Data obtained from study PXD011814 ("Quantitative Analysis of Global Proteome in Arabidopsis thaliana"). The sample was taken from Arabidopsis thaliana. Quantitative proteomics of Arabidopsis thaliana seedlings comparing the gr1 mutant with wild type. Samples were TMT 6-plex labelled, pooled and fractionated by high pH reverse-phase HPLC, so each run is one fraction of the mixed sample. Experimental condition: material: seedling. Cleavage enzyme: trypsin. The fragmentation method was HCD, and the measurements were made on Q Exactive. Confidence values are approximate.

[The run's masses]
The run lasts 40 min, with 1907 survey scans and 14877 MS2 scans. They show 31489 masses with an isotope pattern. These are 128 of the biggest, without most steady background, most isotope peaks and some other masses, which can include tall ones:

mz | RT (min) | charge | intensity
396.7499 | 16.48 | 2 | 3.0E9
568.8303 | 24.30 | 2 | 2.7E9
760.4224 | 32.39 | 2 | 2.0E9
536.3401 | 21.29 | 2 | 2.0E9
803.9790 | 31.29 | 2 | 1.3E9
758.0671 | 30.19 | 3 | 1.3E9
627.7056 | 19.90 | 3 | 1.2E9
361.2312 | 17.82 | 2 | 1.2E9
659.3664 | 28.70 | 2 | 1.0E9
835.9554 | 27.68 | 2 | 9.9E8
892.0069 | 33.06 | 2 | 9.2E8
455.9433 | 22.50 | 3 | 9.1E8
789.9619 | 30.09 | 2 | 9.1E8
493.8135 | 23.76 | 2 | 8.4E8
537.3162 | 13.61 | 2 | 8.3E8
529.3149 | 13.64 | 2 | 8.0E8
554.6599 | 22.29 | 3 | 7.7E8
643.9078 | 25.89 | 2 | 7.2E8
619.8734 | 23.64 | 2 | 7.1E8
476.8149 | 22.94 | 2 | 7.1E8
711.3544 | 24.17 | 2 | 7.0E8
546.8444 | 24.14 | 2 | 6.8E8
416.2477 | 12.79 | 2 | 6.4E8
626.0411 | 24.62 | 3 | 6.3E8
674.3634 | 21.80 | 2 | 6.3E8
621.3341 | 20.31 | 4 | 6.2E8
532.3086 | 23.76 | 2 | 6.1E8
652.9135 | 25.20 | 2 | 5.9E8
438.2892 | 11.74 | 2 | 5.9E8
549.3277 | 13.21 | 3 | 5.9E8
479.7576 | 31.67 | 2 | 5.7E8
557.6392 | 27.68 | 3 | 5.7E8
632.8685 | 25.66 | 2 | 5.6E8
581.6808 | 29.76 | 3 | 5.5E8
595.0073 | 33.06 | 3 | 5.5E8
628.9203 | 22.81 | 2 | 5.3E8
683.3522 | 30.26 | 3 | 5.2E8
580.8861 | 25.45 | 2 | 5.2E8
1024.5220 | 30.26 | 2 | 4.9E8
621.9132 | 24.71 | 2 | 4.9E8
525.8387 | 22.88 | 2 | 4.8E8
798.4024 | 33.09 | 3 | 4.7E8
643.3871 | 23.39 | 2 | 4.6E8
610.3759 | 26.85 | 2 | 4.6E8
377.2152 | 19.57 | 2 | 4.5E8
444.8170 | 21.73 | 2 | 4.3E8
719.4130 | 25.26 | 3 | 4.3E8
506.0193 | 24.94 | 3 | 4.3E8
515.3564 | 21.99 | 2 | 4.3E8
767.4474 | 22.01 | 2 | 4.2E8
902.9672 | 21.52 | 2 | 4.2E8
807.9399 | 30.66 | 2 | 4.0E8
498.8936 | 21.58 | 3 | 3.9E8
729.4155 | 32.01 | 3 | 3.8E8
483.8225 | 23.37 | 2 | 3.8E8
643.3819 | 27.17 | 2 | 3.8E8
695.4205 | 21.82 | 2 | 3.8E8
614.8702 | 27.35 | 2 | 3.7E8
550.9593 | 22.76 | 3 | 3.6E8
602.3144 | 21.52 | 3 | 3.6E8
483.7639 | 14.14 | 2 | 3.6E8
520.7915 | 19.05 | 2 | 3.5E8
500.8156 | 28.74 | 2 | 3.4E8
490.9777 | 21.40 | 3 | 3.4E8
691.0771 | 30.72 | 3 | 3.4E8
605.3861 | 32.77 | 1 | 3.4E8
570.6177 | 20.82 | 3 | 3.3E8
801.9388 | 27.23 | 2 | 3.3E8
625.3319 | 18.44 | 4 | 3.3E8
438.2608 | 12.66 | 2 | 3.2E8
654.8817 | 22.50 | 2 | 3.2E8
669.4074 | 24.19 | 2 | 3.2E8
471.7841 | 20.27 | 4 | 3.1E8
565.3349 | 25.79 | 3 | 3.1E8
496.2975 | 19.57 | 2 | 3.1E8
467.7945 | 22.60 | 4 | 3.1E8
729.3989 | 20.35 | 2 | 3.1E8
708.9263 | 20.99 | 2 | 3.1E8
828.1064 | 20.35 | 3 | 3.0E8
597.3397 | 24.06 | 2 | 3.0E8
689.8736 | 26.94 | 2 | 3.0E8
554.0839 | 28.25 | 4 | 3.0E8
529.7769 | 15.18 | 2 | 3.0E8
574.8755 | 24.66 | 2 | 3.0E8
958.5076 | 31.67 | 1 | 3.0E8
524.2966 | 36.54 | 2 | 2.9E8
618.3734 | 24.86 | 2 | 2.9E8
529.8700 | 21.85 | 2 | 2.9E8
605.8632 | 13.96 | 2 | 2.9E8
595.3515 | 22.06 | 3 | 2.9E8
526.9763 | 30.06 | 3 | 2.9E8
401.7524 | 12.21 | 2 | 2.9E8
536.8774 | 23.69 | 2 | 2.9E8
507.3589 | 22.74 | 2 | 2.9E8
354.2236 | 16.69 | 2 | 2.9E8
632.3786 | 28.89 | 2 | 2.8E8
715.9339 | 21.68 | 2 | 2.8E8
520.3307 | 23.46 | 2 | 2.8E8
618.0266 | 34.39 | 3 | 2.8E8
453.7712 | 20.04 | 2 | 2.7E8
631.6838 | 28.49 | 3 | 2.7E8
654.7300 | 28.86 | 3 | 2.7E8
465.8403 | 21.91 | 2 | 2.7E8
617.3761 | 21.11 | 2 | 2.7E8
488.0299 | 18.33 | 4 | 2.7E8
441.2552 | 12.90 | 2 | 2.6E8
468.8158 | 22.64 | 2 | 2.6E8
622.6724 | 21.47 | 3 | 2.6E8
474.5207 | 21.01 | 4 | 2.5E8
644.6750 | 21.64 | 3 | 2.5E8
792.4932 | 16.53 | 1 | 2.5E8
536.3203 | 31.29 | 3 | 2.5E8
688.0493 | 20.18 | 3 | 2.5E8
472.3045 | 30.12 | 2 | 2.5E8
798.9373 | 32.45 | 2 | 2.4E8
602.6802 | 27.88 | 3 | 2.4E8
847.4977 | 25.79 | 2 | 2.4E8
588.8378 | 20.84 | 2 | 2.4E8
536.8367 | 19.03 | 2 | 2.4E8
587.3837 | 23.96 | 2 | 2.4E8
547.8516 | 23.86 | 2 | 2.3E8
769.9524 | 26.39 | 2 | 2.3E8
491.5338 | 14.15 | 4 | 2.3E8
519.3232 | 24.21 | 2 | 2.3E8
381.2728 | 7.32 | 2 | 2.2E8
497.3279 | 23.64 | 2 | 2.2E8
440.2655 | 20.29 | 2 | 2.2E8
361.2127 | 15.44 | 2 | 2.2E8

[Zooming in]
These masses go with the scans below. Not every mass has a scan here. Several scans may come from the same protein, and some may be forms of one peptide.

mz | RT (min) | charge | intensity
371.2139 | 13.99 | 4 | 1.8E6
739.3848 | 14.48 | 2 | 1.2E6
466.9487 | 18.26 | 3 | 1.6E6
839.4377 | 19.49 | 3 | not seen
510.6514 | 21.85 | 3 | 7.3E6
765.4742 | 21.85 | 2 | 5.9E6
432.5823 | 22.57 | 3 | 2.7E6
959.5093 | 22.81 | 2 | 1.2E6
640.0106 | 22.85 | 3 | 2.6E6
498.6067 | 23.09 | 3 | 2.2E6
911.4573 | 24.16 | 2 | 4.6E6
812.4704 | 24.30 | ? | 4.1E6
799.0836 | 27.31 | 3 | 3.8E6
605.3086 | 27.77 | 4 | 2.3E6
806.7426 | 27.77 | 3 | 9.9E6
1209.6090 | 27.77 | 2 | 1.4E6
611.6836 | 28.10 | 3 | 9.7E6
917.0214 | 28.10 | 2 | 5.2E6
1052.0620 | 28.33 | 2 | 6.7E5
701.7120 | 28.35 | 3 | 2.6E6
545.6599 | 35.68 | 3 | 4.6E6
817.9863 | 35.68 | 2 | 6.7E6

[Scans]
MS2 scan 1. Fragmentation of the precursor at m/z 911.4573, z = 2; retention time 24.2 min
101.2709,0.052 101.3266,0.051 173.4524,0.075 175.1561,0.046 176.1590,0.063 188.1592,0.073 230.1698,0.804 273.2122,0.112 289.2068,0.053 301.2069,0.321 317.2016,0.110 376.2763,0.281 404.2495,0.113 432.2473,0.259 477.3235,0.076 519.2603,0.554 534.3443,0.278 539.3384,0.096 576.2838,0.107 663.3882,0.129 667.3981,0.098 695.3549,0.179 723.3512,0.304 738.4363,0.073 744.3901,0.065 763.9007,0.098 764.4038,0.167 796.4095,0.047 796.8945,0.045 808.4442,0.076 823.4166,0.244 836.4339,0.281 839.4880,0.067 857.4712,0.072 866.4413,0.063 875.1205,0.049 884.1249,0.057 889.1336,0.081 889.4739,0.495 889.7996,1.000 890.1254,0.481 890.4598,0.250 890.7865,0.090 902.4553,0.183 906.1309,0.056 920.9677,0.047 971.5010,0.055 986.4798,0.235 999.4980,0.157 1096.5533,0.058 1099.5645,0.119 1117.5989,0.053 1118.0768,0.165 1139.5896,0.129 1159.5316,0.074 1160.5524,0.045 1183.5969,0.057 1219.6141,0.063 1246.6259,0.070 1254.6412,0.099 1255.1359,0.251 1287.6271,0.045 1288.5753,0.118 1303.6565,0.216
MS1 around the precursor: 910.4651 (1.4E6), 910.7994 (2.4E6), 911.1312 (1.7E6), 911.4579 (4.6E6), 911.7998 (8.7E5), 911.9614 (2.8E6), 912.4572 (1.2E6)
Assignment: [TMT6plex]-SSDGFLYC[Carbamidomethyl]EGTK[TMT6plex]
Confidence: firm, 99%
Peaks accounted for: {"intact tag": 230.1698, "a1": 289.2068, "b1": 317.2016, "y1": 376.2763, "y2": 477.3235, "b3": 519.2603, "y3": 534.3443, "b4": 576.2838, "y4": 663.3882, "a5": 695.3549, "b5": 723.3512, "a6": 808.4442, "y5": 823.4166, "b6": 836.4339, "precursor-H2O^2": 902.4553, "a7": 971.5010, "y6": 986.4798, "b7": 999.4980, "y7": 1099.5645, "b8": 1159.5316, "y8": 1246.6259, "b9": 1288.5753, "y9": 1303.6565}
Probable second peptide in the scan: [TMT6plex]-AMPNTLM[Oxidation]FRPADGNETAGAYK[TMT6plex], 3+, precursor 910.47. Ions: b2 432.2473, y2 539.3384, y4 667.3981, y5 738.4363, b5 744.3901, y6 839.4880, b6 857.4712, y9 1139.5896

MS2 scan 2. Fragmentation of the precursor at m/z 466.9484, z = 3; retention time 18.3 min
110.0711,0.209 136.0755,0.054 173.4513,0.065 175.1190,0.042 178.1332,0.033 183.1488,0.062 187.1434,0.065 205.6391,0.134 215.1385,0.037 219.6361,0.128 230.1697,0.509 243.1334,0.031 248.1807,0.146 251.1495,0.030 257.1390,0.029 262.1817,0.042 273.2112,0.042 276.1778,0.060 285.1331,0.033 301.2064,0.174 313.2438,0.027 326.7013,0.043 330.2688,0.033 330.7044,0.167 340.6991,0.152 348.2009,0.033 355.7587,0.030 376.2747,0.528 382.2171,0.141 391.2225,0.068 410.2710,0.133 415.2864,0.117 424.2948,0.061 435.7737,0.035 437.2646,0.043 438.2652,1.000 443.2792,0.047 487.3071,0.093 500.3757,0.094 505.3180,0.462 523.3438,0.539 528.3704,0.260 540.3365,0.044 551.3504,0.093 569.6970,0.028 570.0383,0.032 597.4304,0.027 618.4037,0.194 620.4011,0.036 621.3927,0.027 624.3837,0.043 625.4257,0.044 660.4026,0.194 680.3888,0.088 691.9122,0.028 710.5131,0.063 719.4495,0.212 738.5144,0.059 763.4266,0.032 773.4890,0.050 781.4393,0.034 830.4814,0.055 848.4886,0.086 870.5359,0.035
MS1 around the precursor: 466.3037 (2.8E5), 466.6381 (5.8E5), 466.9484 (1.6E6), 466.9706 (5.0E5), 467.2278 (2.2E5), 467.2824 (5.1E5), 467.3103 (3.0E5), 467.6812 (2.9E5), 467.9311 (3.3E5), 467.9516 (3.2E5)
Assignment: [TMT6plex]-AHIETLEK[TMT6plex]
Confidence: firm, 99%
Peaks accounted for: {"immonium H": 110.0711, "internal-TL-CO": 187.1434, "internal-TL": 215.1385, "b2^2": 219.6361, "intact tag": 230.1697, "internal-IE": 243.1334, "internal-HI": 251.1495, "a1": 273.2112, "b3^2": 276.1778, "b1": 301.2064, "b4^2": 340.6991, "y1": 376.2747, "b5-H2O^2": 382.2171, "b5^2": 391.2225, "a2": 410.2710, "b2": 438.2652, "y2-H2O": 487.3071, "y2": 505.3180, "b3": 551.3504, "y3": 618.4037, "b4": 680.3888, "y4": 719.4495, "b5-H2O": 763.4266, "b5": 781.4393, "y5-H2O": 830.4814, "y5": 848.4886}

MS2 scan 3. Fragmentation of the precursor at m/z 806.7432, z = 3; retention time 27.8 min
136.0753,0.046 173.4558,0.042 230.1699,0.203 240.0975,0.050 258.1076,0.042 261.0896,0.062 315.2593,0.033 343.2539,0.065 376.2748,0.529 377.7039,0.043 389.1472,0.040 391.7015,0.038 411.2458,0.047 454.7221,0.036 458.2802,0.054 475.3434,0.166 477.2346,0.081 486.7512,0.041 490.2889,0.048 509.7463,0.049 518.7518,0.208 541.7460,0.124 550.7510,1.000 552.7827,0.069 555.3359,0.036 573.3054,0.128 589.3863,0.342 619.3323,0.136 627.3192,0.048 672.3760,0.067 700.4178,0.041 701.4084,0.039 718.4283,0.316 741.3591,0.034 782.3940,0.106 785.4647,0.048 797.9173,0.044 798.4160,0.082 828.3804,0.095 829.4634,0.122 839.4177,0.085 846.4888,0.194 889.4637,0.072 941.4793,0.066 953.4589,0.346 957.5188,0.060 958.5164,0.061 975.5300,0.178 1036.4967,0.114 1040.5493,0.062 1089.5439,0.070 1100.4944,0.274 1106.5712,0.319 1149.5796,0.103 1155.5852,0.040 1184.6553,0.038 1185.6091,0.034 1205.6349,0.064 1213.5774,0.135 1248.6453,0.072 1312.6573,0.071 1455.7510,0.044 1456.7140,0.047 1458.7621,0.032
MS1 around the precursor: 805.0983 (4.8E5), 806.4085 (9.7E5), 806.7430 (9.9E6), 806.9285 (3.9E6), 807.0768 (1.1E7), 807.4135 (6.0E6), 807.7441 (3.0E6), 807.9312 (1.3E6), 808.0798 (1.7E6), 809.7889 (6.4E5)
Assignment: [TMT6plex]-LM[Oxidation]EYGNM[Oxidation]LVMEQENVK[TMT6plex]
Confidence: firm, 99%
Peaks accounted for: {"immonium Y": 136.0753, "intact tag": 230.1699, "internal-EQ-H2O": 240.0975, "internal-EQ": 258.1076, "internal-ME": 261.0896, "a1": 315.2593, "b1": 343.2539, "y1": 376.2748, "internal-MEQ": 389.1472, "y2": 475.3434, "b2": 490.2889, "b3-CH4SO": 555.3359, "y3": 589.3863, "b3": 619.3323, "y4-H2O": 700.4178, "y4-NH3": 701.4084, "y4": 718.4283, "b4": 782.3940, "y5-NH3": 829.4634, "b5": 839.4177, "y5": 846.4888, "b6-CH4SO": 889.4637, "b6": 953.4589, "y6-H2O": 957.5188, "y6-H2O M+1": 958.5164, "y6": 975.5300, "b7-CH4SO": 1036.4967, "y7-NH3": 1089.5439, "b7": 1100.4944, "y7": 1106.5712, "b8-CH4SO": 1149.5796, "y8": 1205.6349, "b8": 1213.5774, "b9-CH4SO": 1248.6453, "b9": 1312.6573}

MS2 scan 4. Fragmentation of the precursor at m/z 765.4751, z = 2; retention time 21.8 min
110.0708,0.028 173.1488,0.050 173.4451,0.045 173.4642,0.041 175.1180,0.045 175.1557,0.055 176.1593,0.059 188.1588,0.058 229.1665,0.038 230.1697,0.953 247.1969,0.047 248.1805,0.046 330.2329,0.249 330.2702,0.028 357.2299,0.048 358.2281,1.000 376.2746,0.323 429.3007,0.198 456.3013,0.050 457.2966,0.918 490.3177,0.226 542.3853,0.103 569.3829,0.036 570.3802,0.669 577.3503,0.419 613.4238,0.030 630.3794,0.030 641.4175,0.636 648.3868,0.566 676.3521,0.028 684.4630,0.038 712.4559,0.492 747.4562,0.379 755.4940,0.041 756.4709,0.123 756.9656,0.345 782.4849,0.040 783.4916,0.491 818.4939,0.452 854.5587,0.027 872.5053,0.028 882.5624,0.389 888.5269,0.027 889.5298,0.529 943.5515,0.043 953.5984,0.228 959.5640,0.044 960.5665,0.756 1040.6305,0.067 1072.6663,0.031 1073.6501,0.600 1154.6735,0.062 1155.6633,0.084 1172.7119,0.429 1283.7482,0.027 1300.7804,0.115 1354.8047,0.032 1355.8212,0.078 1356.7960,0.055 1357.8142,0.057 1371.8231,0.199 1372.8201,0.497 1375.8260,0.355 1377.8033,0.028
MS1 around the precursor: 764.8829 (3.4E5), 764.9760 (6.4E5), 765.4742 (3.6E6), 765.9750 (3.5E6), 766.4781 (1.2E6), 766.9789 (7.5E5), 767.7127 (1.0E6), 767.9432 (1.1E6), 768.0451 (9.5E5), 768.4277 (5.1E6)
Assignment: [TMT6plex]-QVIAAAVASNK[TMT6plex]
Confidence: firm, 99%
Peaks accounted for: {"intact tag": 230.1697, "a1": 330.2329, "b1": 358.2281, "y1": 376.2746, "a2": 429.3007, "b2": 457.2966, "y2": 490.3177, "a3": 542.3853, "b3": 570.3802, "y3": 577.3503, "a4": 613.4238, "y4-H2O": 630.3794, "b4": 641.4175, "y4": 648.3868, "a5": 684.4630, "b5": 712.4559, "y5": 747.4562, "a6": 755.4940, "precursor-H2O^2": 756.4709, "precursor-NH3^2": 756.9656, "b6": 783.4916, "y6": 818.4939, "y7-NH3": 872.5053, "b7": 882.5624, "y7": 889.5298, "b8": 953.5984, "y8": 960.5665, "b9": 1040.6305, "y9": 1073.6501, "b10": 1154.6735, "y10": 1172.7119}

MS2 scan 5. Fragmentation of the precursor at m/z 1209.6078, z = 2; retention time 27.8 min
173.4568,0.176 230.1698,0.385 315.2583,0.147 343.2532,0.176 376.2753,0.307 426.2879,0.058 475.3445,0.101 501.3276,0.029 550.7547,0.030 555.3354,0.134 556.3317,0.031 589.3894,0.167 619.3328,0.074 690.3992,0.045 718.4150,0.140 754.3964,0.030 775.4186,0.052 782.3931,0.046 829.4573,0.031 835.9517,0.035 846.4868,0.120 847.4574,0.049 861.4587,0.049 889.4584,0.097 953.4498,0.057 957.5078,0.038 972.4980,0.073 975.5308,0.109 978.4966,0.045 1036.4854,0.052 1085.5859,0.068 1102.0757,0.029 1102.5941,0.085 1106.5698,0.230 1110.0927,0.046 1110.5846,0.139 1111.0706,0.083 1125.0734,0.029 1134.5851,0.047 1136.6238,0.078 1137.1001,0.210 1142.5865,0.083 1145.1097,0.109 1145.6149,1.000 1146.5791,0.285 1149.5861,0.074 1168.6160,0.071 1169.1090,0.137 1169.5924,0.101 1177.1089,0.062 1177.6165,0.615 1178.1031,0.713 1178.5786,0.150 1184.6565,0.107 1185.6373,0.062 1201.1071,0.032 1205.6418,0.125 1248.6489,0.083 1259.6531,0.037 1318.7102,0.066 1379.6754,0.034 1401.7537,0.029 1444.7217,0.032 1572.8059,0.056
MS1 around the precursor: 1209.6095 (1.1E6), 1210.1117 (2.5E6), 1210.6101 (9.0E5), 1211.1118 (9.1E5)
The same neutral mass as scan 3, at another charge and at about the same time. Recurring here: scan 3's b6, y1, y2, y3, y5, y6, y7 and y8.
Assignment: [TMT6plex]-LM[Oxidation]EYGNM[Oxidation]LVMEQENVK[TMT6plex]
Confidence: firm, 99%
Peaks accounted for: {"intact tag": 230.1698, "a1": 315.2583, "b1": 343.2532, "y1": 376.2753, "b2-CH4SO": 426.2879, "y2": 475.3445, "b3-CH4SO": 555.3354, "y3": 589.3894, "b3": 619.3328, "a4": 754.3964, "b5-CH4SO": 775.4186, "b4": 782.3931, "y5-NH3": 829.4573, "y5": 846.4868, "b6-CH4SO": 889.4584, "b6": 953.4498, "y6-H2O": 957.5078, "y6": 975.5308, "y7": 1106.5698, "b8-CH4SO": 1149.5861, "precursor-CH4SO^2": 1177.6165, "precursor-NH3^2": 1201.1071, "y8": 1205.6418, "b9-CH4SO": 1248.6489, "y9": 1318.7102, "y10-CH4SO": 1401.7537}

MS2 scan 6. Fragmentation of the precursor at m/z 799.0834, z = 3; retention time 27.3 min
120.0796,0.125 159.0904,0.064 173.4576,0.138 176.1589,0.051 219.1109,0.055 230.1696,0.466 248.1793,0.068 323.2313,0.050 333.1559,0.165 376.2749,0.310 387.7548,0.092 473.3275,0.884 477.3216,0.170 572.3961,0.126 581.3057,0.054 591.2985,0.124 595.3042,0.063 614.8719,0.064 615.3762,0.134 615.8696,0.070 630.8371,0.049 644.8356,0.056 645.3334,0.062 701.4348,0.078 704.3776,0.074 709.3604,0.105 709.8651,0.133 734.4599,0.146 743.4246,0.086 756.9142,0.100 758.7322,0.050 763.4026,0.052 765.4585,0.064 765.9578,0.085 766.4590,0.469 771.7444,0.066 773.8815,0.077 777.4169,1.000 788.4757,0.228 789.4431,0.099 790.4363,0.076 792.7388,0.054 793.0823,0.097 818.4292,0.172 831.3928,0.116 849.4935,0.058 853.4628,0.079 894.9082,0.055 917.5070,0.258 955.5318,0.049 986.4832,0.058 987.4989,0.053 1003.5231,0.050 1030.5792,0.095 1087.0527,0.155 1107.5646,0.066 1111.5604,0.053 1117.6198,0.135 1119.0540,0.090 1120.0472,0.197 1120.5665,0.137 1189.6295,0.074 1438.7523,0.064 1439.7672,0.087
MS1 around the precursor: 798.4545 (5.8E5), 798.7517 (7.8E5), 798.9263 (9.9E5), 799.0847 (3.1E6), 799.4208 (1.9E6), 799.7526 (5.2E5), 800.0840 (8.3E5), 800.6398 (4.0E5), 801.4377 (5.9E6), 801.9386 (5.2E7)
Assignment: [TMT6plex]-MRPPEYWVEEDGSITK[TMT6plex]
Confidence: firm, 99%
Peaks accounted for: {"immonium W": 159.0904, "intact tag": 230.1696, "y1": 376.2749, "y2": 477.3216, "y3-H2O": 572.3961, "b7^2": 595.3042, "b8^2": 644.8356, "b8^2 M+1": 645.3334, "b9^2": 709.3604, "b9^2 M+1": 709.8651, "y5": 734.4599, "b10^2": 773.8815, "precursor-H2O^3": 793.0823, "b11^2": 831.3928, "y6": 849.4935, "b13-NH3^2": 894.9082, "b6": 1003.5231, "y8": 1107.5646}

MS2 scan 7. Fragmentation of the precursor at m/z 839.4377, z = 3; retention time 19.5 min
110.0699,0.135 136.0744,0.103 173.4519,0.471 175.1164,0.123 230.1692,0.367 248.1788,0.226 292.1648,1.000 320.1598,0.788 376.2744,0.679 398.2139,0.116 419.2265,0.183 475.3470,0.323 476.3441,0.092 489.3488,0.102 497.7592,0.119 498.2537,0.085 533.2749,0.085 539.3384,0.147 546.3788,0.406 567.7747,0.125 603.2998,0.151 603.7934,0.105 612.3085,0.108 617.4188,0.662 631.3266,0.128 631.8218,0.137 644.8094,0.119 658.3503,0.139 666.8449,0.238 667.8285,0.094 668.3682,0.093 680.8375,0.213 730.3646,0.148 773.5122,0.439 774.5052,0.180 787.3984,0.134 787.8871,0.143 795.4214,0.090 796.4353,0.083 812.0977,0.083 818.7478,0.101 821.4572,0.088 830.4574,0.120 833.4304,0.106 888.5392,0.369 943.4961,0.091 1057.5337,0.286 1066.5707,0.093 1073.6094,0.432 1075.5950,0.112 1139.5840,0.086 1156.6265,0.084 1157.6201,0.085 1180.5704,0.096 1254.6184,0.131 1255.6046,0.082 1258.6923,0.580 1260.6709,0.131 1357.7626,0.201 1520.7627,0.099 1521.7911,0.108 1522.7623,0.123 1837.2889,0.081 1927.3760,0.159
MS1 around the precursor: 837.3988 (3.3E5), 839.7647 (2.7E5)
Assignment: [TMT6plex]-EAVEHAQATGHVNFQEYK[TMT6plex]
Confidence: firm, 99%
Peaks accounted for: {"immonium H": 110.0699, "immonium Y": 136.0744, "intact tag": 230.1692, "y1": 376.2744, "b5^2": 398.2139, "b7^2": 497.7592, "b8^2": 533.2749, "y2": 539.3384, "b10-H2O^2": 603.2998, "b10-NH3^2": 603.7934, "b10^2": 612.3085, "b4": 658.3503, "y9-H2O^2": 666.8449, "y3": 668.3682, "b11^2": 680.8375, "b12^2": 730.3646, "b13^2": 787.3984, "b5": 795.4214, "y4": 796.4353, "precursor-H2O^3": 833.4304, "y5": 943.4961, "y6": 1057.5337, "y7-NH3": 1139.5840, "y7": 1156.6265, "y7 M+1": 1157.6201, "y11": 1522.7623}

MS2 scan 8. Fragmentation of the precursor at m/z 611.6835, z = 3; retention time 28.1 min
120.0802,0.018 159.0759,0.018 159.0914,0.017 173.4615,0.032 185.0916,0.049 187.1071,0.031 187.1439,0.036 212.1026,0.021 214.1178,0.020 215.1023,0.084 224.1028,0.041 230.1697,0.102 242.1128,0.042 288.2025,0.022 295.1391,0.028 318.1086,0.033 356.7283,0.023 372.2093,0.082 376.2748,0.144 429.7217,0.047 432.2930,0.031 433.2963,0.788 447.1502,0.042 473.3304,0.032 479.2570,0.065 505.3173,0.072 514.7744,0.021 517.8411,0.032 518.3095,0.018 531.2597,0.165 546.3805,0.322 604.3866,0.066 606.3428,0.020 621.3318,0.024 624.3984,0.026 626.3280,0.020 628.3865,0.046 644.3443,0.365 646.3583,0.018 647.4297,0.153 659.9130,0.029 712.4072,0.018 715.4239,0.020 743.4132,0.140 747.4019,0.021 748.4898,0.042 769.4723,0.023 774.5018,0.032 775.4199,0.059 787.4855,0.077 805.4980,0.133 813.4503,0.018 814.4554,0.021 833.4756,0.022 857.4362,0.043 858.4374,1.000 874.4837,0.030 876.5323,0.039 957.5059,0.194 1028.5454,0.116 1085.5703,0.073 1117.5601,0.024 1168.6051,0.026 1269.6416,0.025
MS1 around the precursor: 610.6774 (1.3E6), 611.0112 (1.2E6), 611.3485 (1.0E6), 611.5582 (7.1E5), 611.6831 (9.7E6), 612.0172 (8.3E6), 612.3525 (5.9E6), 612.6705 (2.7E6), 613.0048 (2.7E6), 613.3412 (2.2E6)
Assignment: [TMT6plex]-EGDLVDVAGTTIGK[TMT6plex]
Confidence: firm, 99%
Peaks accounted for: {"internal-GT": 159.0759, "internal-VD-CO": 187.1071, "internal-VD": 215.1023, "intact tag": 230.1697, "y1": 376.2748, "y2": 433.2963, "b3": 531.2597, "y3": 546.3805, "b4-H2O": 626.3280, "b4": 644.3443, "y4": 647.4297, "b5": 743.4132, "y6-H2O": 787.4855, "y6": 805.4980, "b6": 858.4374, "y7": 876.5323, "b7": 957.5059, "b8": 1028.5454, "b9": 1085.5703, "b10-H2O": 1168.6051, "b11-H2O": 1269.6416}

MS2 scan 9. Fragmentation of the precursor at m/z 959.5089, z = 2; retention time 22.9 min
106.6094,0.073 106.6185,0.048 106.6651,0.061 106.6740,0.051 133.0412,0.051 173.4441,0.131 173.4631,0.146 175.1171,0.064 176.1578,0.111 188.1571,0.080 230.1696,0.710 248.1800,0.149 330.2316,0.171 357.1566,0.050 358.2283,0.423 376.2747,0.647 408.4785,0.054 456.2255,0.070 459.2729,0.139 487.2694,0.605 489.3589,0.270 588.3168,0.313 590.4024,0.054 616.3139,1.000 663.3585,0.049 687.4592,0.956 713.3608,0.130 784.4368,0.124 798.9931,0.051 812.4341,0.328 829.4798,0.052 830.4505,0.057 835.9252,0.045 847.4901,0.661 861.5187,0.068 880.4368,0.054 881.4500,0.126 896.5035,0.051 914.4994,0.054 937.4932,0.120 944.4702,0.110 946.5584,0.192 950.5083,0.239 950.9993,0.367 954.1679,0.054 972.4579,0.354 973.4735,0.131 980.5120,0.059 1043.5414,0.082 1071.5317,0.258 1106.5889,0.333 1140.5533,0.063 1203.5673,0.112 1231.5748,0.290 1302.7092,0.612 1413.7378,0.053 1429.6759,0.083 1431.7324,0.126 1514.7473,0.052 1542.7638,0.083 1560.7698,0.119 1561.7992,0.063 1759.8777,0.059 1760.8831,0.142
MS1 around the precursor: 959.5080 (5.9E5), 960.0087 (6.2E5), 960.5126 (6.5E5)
Assignment: [TMT6plex]-QEEPVC[Carbamidomethyl]VC[Carbamidomethyl]PTLK[TMT6plex]
Confidence: firm, 99%
Peaks accounted for: {"immonium C(cam)": 133.0412, "intact tag": 230.1696, "a1": 330.2316, "internal-PVC[Carbamidomethyl]": 357.1566, "b1": 358.2283, "y1": 376.2747, "internal-PVC[Carbamidomethyl]V": 456.2255, "a2": 459.2729, "b2": 487.2694, "y2": 489.3589, "a3": 588.3168, "y3": 590.4024, "b3": 616.3139, "y4": 687.4592, "b4": 713.3608, "a5": 784.4368, "b5": 812.4341, "y5-H2O": 829.4798, "y5": 847.4901, "a6": 944.4702, "y6": 946.5584, "precursor-H2O^2": 950.5083, "precursor-NH3^2": 950.9993, "b6": 972.4579, "a7": 1043.5414, "b7": 1071.5317, "y7": 1106.5889, "y9": 1302.7092, "y10-H2O": 1413.7378, "b10": 1429.6759}

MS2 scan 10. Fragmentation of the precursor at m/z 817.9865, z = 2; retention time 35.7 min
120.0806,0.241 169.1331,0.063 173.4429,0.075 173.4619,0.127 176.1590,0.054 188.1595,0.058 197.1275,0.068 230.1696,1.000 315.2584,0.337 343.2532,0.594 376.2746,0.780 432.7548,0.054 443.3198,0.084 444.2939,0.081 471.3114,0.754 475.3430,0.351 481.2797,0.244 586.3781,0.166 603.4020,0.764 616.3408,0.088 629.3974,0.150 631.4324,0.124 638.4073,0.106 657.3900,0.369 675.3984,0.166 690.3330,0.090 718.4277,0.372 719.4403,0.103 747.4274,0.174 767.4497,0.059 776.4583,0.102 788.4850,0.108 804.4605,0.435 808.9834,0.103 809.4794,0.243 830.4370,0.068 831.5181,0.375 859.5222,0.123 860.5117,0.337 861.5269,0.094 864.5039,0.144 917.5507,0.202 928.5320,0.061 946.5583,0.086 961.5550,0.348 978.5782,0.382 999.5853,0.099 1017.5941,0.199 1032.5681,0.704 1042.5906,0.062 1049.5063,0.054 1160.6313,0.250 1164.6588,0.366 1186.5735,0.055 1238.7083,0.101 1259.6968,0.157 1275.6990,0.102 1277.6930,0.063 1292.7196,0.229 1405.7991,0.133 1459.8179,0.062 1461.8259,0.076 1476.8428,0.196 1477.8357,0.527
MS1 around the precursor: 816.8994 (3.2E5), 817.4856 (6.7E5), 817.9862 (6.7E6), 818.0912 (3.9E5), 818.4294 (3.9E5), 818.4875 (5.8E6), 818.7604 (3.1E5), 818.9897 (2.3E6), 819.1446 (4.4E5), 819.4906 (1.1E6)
Assignment: [TMT6plex]-LQWFLDQVK[TMT6plex]
Confidence: firm, 99%
Peaks accounted for: {"immonium F": 120.0806, "intact tag": 230.1696, "a1": 315.2584, "b1": 343.2532, "y1": 376.2746, "a2": 443.3198, "b2": 471.3114, "y2": 475.3430, "y6-NH3^2": 481.2797, "y3-NH3": 586.3781, "y3": 603.4020, "a3": 629.3974, "b3": 657.3900, "y4": 718.4277, "a4": 776.4583, "b4": 804.4605, "precursor-H2O^2": 808.9834, "precursor-NH3^2": 809.4794, "y5": 831.5181, "b5": 917.5507, "y6-NH3": 961.5550, "y6": 978.5782, "b6": 1032.5681, "b7": 1160.6313, "y7": 1164.6588, "b8": 1259.6968, "y8-NH3": 1275.6990, "y8": 1292.7196}

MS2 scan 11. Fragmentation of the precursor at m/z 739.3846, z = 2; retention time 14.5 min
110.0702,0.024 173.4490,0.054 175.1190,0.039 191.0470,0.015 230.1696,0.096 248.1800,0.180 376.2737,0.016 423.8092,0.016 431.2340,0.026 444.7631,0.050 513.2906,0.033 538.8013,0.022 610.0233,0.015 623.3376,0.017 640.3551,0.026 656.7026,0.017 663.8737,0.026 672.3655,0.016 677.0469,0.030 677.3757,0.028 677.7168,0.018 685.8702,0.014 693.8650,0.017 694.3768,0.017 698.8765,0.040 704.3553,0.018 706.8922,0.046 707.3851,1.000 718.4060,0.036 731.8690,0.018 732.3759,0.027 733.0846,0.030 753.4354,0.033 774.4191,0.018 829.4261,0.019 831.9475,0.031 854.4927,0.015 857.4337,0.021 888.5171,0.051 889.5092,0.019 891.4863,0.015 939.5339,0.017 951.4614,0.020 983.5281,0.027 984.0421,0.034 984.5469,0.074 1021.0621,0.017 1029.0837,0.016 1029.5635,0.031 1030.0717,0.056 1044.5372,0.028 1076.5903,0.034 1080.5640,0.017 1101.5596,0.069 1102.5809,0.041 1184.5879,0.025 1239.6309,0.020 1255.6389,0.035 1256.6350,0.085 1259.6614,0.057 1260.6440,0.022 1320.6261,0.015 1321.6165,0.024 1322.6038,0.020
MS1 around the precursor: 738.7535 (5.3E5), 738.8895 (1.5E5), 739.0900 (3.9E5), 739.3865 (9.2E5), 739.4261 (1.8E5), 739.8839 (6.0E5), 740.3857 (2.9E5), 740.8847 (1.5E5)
Assignment: [TMT6plex]-M[Oxidation]GGNVITEQQR
Confidence: good, 90%
Peaks accounted for: {"y1": 175.1190, "intact tag": 230.1696, "y3": 431.2340, "b5-CH4SO": 640.3551, "b5": 704.3553, "precursor-CH4SO^2": 707.3851, "b7-CH4SO": 854.4927, "b8-CH4SO": 983.5281, "y9": 1044.5372, "y10": 1101.5596}

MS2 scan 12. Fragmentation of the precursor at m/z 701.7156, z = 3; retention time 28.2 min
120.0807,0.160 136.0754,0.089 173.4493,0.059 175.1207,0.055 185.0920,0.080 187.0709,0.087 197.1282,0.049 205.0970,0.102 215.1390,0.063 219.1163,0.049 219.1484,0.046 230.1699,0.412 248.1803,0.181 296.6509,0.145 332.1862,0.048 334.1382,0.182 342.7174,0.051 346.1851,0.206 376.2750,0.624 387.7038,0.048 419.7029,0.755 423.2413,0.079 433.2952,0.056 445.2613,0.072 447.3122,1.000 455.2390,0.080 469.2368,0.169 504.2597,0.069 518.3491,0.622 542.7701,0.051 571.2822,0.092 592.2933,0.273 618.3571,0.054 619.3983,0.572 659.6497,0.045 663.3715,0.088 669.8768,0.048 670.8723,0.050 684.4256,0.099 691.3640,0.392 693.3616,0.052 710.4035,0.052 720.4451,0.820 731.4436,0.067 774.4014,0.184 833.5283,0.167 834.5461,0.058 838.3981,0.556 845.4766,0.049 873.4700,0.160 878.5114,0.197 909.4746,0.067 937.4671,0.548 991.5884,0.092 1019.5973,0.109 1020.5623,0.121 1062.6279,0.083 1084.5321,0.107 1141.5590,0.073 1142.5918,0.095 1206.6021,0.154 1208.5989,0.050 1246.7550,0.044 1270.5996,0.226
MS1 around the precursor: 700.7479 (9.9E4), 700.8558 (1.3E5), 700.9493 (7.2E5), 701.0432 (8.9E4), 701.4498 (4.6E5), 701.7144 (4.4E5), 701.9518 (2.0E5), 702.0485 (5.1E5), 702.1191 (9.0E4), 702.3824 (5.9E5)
Assignment: [TMT6plex]-TNM[Oxidation]VM[Oxidation]VFGEITTAAK[TMT6plex]
Confidence: good, 90%
Peaks accounted for: {"immonium F": 120.0807, "internal-GE": 187.0709, "internal-IT-H2O": 197.1282, "internal-FG": 205.0970, "internal-IT": 215.1390, "intact tag": 230.1699, "internal-FGE": 334.1382, "y1": 376.2750, "b2": 445.2613, "y2": 447.3122, "y3": 518.3491, "b3": 592.2933, "y4": 619.3983, "a4": 663.3715, "b4": 691.3640, "y5": 720.4451, "b5-CH4SO": 774.4014, "y6": 833.5283, "b5": 838.3981, "b6-CH4SO": 873.4700, "a6": 909.4746, "b6": 937.4671, "y8": 1019.5973, "b7": 1084.5321, "b8": 1141.5590, "b9-CH4SO": 1206.6021, "b9": 1270.5996}

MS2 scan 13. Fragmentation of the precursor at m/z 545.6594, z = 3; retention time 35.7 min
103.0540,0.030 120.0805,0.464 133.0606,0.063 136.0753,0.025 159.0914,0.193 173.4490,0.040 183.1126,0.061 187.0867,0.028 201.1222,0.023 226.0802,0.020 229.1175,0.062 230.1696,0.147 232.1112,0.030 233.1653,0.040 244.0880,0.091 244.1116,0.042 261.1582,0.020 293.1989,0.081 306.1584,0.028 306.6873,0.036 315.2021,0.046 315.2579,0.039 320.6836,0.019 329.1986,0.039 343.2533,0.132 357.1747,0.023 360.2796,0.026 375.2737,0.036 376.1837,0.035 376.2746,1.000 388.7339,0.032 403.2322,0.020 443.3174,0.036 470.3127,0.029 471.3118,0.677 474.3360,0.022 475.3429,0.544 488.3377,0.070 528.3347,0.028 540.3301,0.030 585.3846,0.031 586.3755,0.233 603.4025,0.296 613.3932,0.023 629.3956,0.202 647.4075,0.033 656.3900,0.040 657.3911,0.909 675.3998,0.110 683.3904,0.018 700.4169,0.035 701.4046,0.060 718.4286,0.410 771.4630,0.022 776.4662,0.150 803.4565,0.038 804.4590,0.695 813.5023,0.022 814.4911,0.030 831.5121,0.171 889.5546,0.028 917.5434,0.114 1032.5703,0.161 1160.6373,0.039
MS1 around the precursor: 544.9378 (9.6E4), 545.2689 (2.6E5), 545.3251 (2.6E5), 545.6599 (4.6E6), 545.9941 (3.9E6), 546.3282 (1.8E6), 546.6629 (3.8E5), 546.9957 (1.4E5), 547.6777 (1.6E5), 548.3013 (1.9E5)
The same neutral mass as scan 10, at another charge and at about the same time. Shared peaks include scan 10's b5, b6, b7, y1, y2, y3, y4 and y5.
Assignment: [TMT6plex]-LQWFLDQVK[TMT6plex]
Confidence: firm, 99%
Peaks accounted for: {"immonium F": 120.0805, "immonium W": 159.0914, "internal-LD-CO": 201.1222, "internal-LD": 229.1175, "intact tag": 230.1696, "internal-FL-CO": 233.1653, "internal-FL": 261.1582, "a1": 315.2579, "b1": 343.2533, "internal-LDQ": 357.1747, "internal-FLD": 376.1837, "y1": 376.2746, "a2": 443.3174, "b2": 471.3118, "y2": 475.3429, "y3-NH3": 586.3755, "y3": 603.4025, "a3": 629.3956, "b3": 657.3911, "y4-H2O": 700.4169, "y4-NH3": 701.4046, "y4": 718.4286, "a4": 776.4662, "b4": 804.4590, "y5-H2O": 813.5023, "y5-NH3": 814.4911, "y5": 831.5121, "b5": 917.5434, "b6": 1032.5703, "b7": 1160.6373}

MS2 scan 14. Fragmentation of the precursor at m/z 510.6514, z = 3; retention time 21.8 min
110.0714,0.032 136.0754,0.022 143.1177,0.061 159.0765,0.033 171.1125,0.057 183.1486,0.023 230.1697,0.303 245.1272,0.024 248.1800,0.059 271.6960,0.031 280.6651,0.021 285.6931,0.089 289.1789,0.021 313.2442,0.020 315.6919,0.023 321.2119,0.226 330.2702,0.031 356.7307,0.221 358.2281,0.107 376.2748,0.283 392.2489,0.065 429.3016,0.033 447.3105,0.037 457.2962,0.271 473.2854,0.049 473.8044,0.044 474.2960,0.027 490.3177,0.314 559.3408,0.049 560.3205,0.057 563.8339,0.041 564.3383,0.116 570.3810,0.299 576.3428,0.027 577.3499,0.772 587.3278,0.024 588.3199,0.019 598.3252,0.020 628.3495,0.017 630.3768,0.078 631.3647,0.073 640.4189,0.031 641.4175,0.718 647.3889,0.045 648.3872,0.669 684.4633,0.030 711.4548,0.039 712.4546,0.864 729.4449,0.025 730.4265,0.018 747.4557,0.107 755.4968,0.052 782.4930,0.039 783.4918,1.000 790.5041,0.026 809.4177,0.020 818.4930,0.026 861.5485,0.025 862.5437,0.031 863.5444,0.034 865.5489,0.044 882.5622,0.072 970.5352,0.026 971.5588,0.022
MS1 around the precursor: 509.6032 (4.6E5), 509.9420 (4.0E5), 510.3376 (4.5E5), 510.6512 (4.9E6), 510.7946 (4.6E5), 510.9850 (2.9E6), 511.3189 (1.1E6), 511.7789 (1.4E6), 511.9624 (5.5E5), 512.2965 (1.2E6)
Same neutral mass as scan 4, at another charge and at about the same time. Recurring here: scan 4's b6, b7, y1, y2, y3, y4, y5 and y6.
Assignment: [TMT6plex]-QVIAAAVASNK[TMT6plex]
Confidence: firm, 99%
Peaks accounted for: {"internal-AV-CO": 143.1177, "internal-AS": 159.0765, "internal-AV": 171.1125, "intact tag": 230.1697, "y3-NH3^2": 280.6651, "y3^2": 289.1789, "y4-H2O^2": 315.6919, "b1": 358.2281, "y1": 376.2748, "a2": 429.3016, "b2": 457.2962, "y2": 490.3177, "y3-H2O": 559.3408, "y3-NH3": 560.3205, "b3": 570.3810, "y3": 577.3499, "y4-H2O": 630.3768, "y4-NH3": 631.3647, "b4": 641.4175, "y4": 648.3872, "a5": 684.4633, "b5": 712.4546, "y5-H2O": 729.4449, "y5-NH3": 730.4265, "y5": 747.4557, "a6": 755.4968, "b6": 783.4918, "y6": 818.4930, "b7": 882.5622}

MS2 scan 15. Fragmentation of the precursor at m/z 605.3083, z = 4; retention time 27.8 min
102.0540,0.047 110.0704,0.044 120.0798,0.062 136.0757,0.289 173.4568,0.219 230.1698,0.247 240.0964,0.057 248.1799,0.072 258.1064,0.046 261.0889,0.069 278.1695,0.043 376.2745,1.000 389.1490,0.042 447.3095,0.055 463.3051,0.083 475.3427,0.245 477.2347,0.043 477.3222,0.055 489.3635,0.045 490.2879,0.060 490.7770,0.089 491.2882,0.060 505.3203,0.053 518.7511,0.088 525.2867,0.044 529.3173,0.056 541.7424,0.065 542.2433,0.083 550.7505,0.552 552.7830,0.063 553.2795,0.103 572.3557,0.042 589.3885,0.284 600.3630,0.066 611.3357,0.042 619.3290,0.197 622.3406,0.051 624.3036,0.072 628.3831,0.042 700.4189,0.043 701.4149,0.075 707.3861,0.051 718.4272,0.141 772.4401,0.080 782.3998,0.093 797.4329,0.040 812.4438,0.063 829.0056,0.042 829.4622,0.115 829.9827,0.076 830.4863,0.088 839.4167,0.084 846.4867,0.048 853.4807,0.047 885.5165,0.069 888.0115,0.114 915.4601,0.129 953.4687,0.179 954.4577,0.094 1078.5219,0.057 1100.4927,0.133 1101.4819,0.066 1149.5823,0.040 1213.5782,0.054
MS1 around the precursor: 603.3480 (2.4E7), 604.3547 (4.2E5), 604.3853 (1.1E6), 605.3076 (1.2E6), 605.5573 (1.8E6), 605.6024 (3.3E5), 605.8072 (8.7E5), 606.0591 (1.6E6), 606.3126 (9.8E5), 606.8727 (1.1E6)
Same neutral mass as scan 5, in a different charge state and at about the same time. The peaks in common include scan 5's b3, b4, y1, y2, y3 and y5.
Assignment: [TMT6plex]-LM[Oxidation]EYGNM[Oxidation]LVMEQENVK[TMT6plex]
Confidence: firm, 99%
Peaks accounted for: {"immonium E": 102.0540, "immonium Y": 136.0757, "intact tag": 230.1698, "internal-EQ-H2O": 240.0964, "internal-EQ": 258.1064, "internal-ME": 261.0889, "y1": 376.2745, "internal-MEQ": 389.1490, "y2": 475.3427, "b2": 490.2879, "y3-NH3": 572.3557, "y3": 589.3885, "b3": 619.3290, "y4-H2O": 700.4189, "y4": 718.4272, "b4": 782.3998, "y5-NH3": 829.4622, "b5": 839.4167, "y5": 846.4867, "b7": 1100.4927, "b8-CH4SO": 1149.5823, "b8": 1213.5782}

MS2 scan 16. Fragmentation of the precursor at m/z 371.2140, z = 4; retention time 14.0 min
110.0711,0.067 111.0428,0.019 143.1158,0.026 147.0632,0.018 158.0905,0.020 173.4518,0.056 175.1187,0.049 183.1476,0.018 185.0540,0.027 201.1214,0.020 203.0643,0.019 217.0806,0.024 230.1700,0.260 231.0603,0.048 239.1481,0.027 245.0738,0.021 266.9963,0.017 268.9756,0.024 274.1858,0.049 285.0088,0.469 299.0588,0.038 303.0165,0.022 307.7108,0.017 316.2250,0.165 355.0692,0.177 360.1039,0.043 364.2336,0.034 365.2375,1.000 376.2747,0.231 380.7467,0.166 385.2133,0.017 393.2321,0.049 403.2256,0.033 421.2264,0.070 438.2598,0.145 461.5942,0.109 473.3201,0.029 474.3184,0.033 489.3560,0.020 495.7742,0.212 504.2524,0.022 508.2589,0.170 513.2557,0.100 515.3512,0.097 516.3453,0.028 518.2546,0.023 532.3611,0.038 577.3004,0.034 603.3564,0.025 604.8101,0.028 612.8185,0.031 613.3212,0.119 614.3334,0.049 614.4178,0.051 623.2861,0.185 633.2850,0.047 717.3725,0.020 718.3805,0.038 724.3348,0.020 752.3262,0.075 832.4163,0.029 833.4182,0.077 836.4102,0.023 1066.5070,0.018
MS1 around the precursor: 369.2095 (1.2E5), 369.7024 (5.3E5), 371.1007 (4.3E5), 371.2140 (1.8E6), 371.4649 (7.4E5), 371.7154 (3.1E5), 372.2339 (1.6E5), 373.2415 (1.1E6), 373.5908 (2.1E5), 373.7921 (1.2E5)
Assignment: [TMT6plex]-VYDDEVRK[TMT6plex]
Confidence: firm, 99%
Peaks accounted for: {"intact tag": 230.1700, "y3-NH3^2": 307.7108, "y3^2": 316.2250, "internal-DDE": 360.1039, "y1": 376.2747, "y4^2": 380.7467, "y5^2": 438.2598, "y6^2": 495.7742, "y2-NH3": 515.3512, "y7^2": 577.3004, "y3-NH3": 614.4178}

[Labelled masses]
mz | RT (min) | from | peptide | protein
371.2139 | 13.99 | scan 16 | [TMT6plex]-VYDDEVRK[TMT6plex] | RCA
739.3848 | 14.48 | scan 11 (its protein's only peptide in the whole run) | [TMT6plex]-M[Oxidation]GGNVITEQQR | CCR4-1 (rests on one peptide)
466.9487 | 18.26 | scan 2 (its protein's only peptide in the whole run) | [TMT6plex]-AHIETLEK[TMT6plex] | OCP3 (rests on one peptide)
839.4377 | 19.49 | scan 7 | [TMT6plex]-EAVEHAQATGHVNFQEYK[TMT6plex] | OTU2
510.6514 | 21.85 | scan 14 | [TMT6plex]-QVIAAAVASNK[TMT6plex] | OTU2
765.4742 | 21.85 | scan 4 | [TMT6plex]-QVIAAAVASNK[TMT6plex] | OTU2
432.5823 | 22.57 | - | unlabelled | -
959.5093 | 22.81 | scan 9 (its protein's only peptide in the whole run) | [TMT6plex]-QEEPVC[Carbamidomethyl]VC[Carbamidomethyl]PTLK[TMT6plex] | AT2S3 (rests on one peptide)
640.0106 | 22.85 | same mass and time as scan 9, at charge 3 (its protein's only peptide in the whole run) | [TMT6plex]-QEEPVC[Carbamidomethyl]VC[Carbamidomethyl]PTLK[TMT6plex] | AT2S3 (rests on one peptide)
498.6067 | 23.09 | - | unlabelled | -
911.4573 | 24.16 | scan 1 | [TMT6plex]-SSDGFLYC[Carbamidomethyl]EGTK[TMT6plex] | LYSA1 (or a close relative)
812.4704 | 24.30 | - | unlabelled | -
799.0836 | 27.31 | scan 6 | [TMT6plex]-MRPPEYWVEEDGSITK[TMT6plex] | LYSA1 (or a close relative)
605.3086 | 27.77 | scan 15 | [TMT6plex]-LM[Oxidation]EYGNM[Oxidation]LVMEQENVK[TMT6plex] | RCA
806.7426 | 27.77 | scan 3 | [TMT6plex]-LM[Oxidation]EYGNM[Oxidation]LVMEQENVK[TMT6plex] | RCA
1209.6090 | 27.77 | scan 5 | [TMT6plex]-LM[Oxidation]EYGNM[Oxidation]LVMEQENVK[TMT6plex] | RCA
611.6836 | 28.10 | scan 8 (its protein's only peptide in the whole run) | [TMT6plex]-EGDLVDVAGTTIGK[TMT6plex] | RPL3A (rests on one peptide)
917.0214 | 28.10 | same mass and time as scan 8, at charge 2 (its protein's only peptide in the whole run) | [TMT6plex]-EGDLVDVAGTTIGK[TMT6plex] | RPL3A (rests on one peptide)
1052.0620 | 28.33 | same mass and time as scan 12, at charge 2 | [TMT6plex]-TNM[Oxidation]VM[Oxidation]VFGEITTAAK[TMT6plex] | METK3
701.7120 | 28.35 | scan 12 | [TMT6plex]-TNM[Oxidation]VM[Oxidation]VFGEITTAAK[TMT6plex] | METK3
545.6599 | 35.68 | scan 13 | [TMT6plex]-LQWFLDQVK[TMT6plex] | LYSA1
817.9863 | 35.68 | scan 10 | [TMT6plex]-LQWFLDQVK[TMT6plex] | LYSA1

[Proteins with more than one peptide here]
- Scans 1, 6, 10 and 13: 3 peptides of Diaminopimelate decarboxylase 1, chloroplastic (LYSA1, Q949X7). These scans cover residues 70-81, 242-250 and 452-467 of its 484 residues. 2 of the peptides could also come from a close relative.
- Scans 3, 5, 15 and 16: 2 peptides of Ribulose bisphosphate carboxylase/oxygenase activase, chloroplastic (RCA, P10896). These scans cover residues 352-359 and 393-408 of its 474 residues.
- Scans 4, 7 and 14: 2 peptides of OVARIAN TUMOR DOMAIN-containing deubiquitinating enzyme 2 (OTU2, Q9LPT6). These scans cover residues 37-47 and 191-208 of its 208 residues.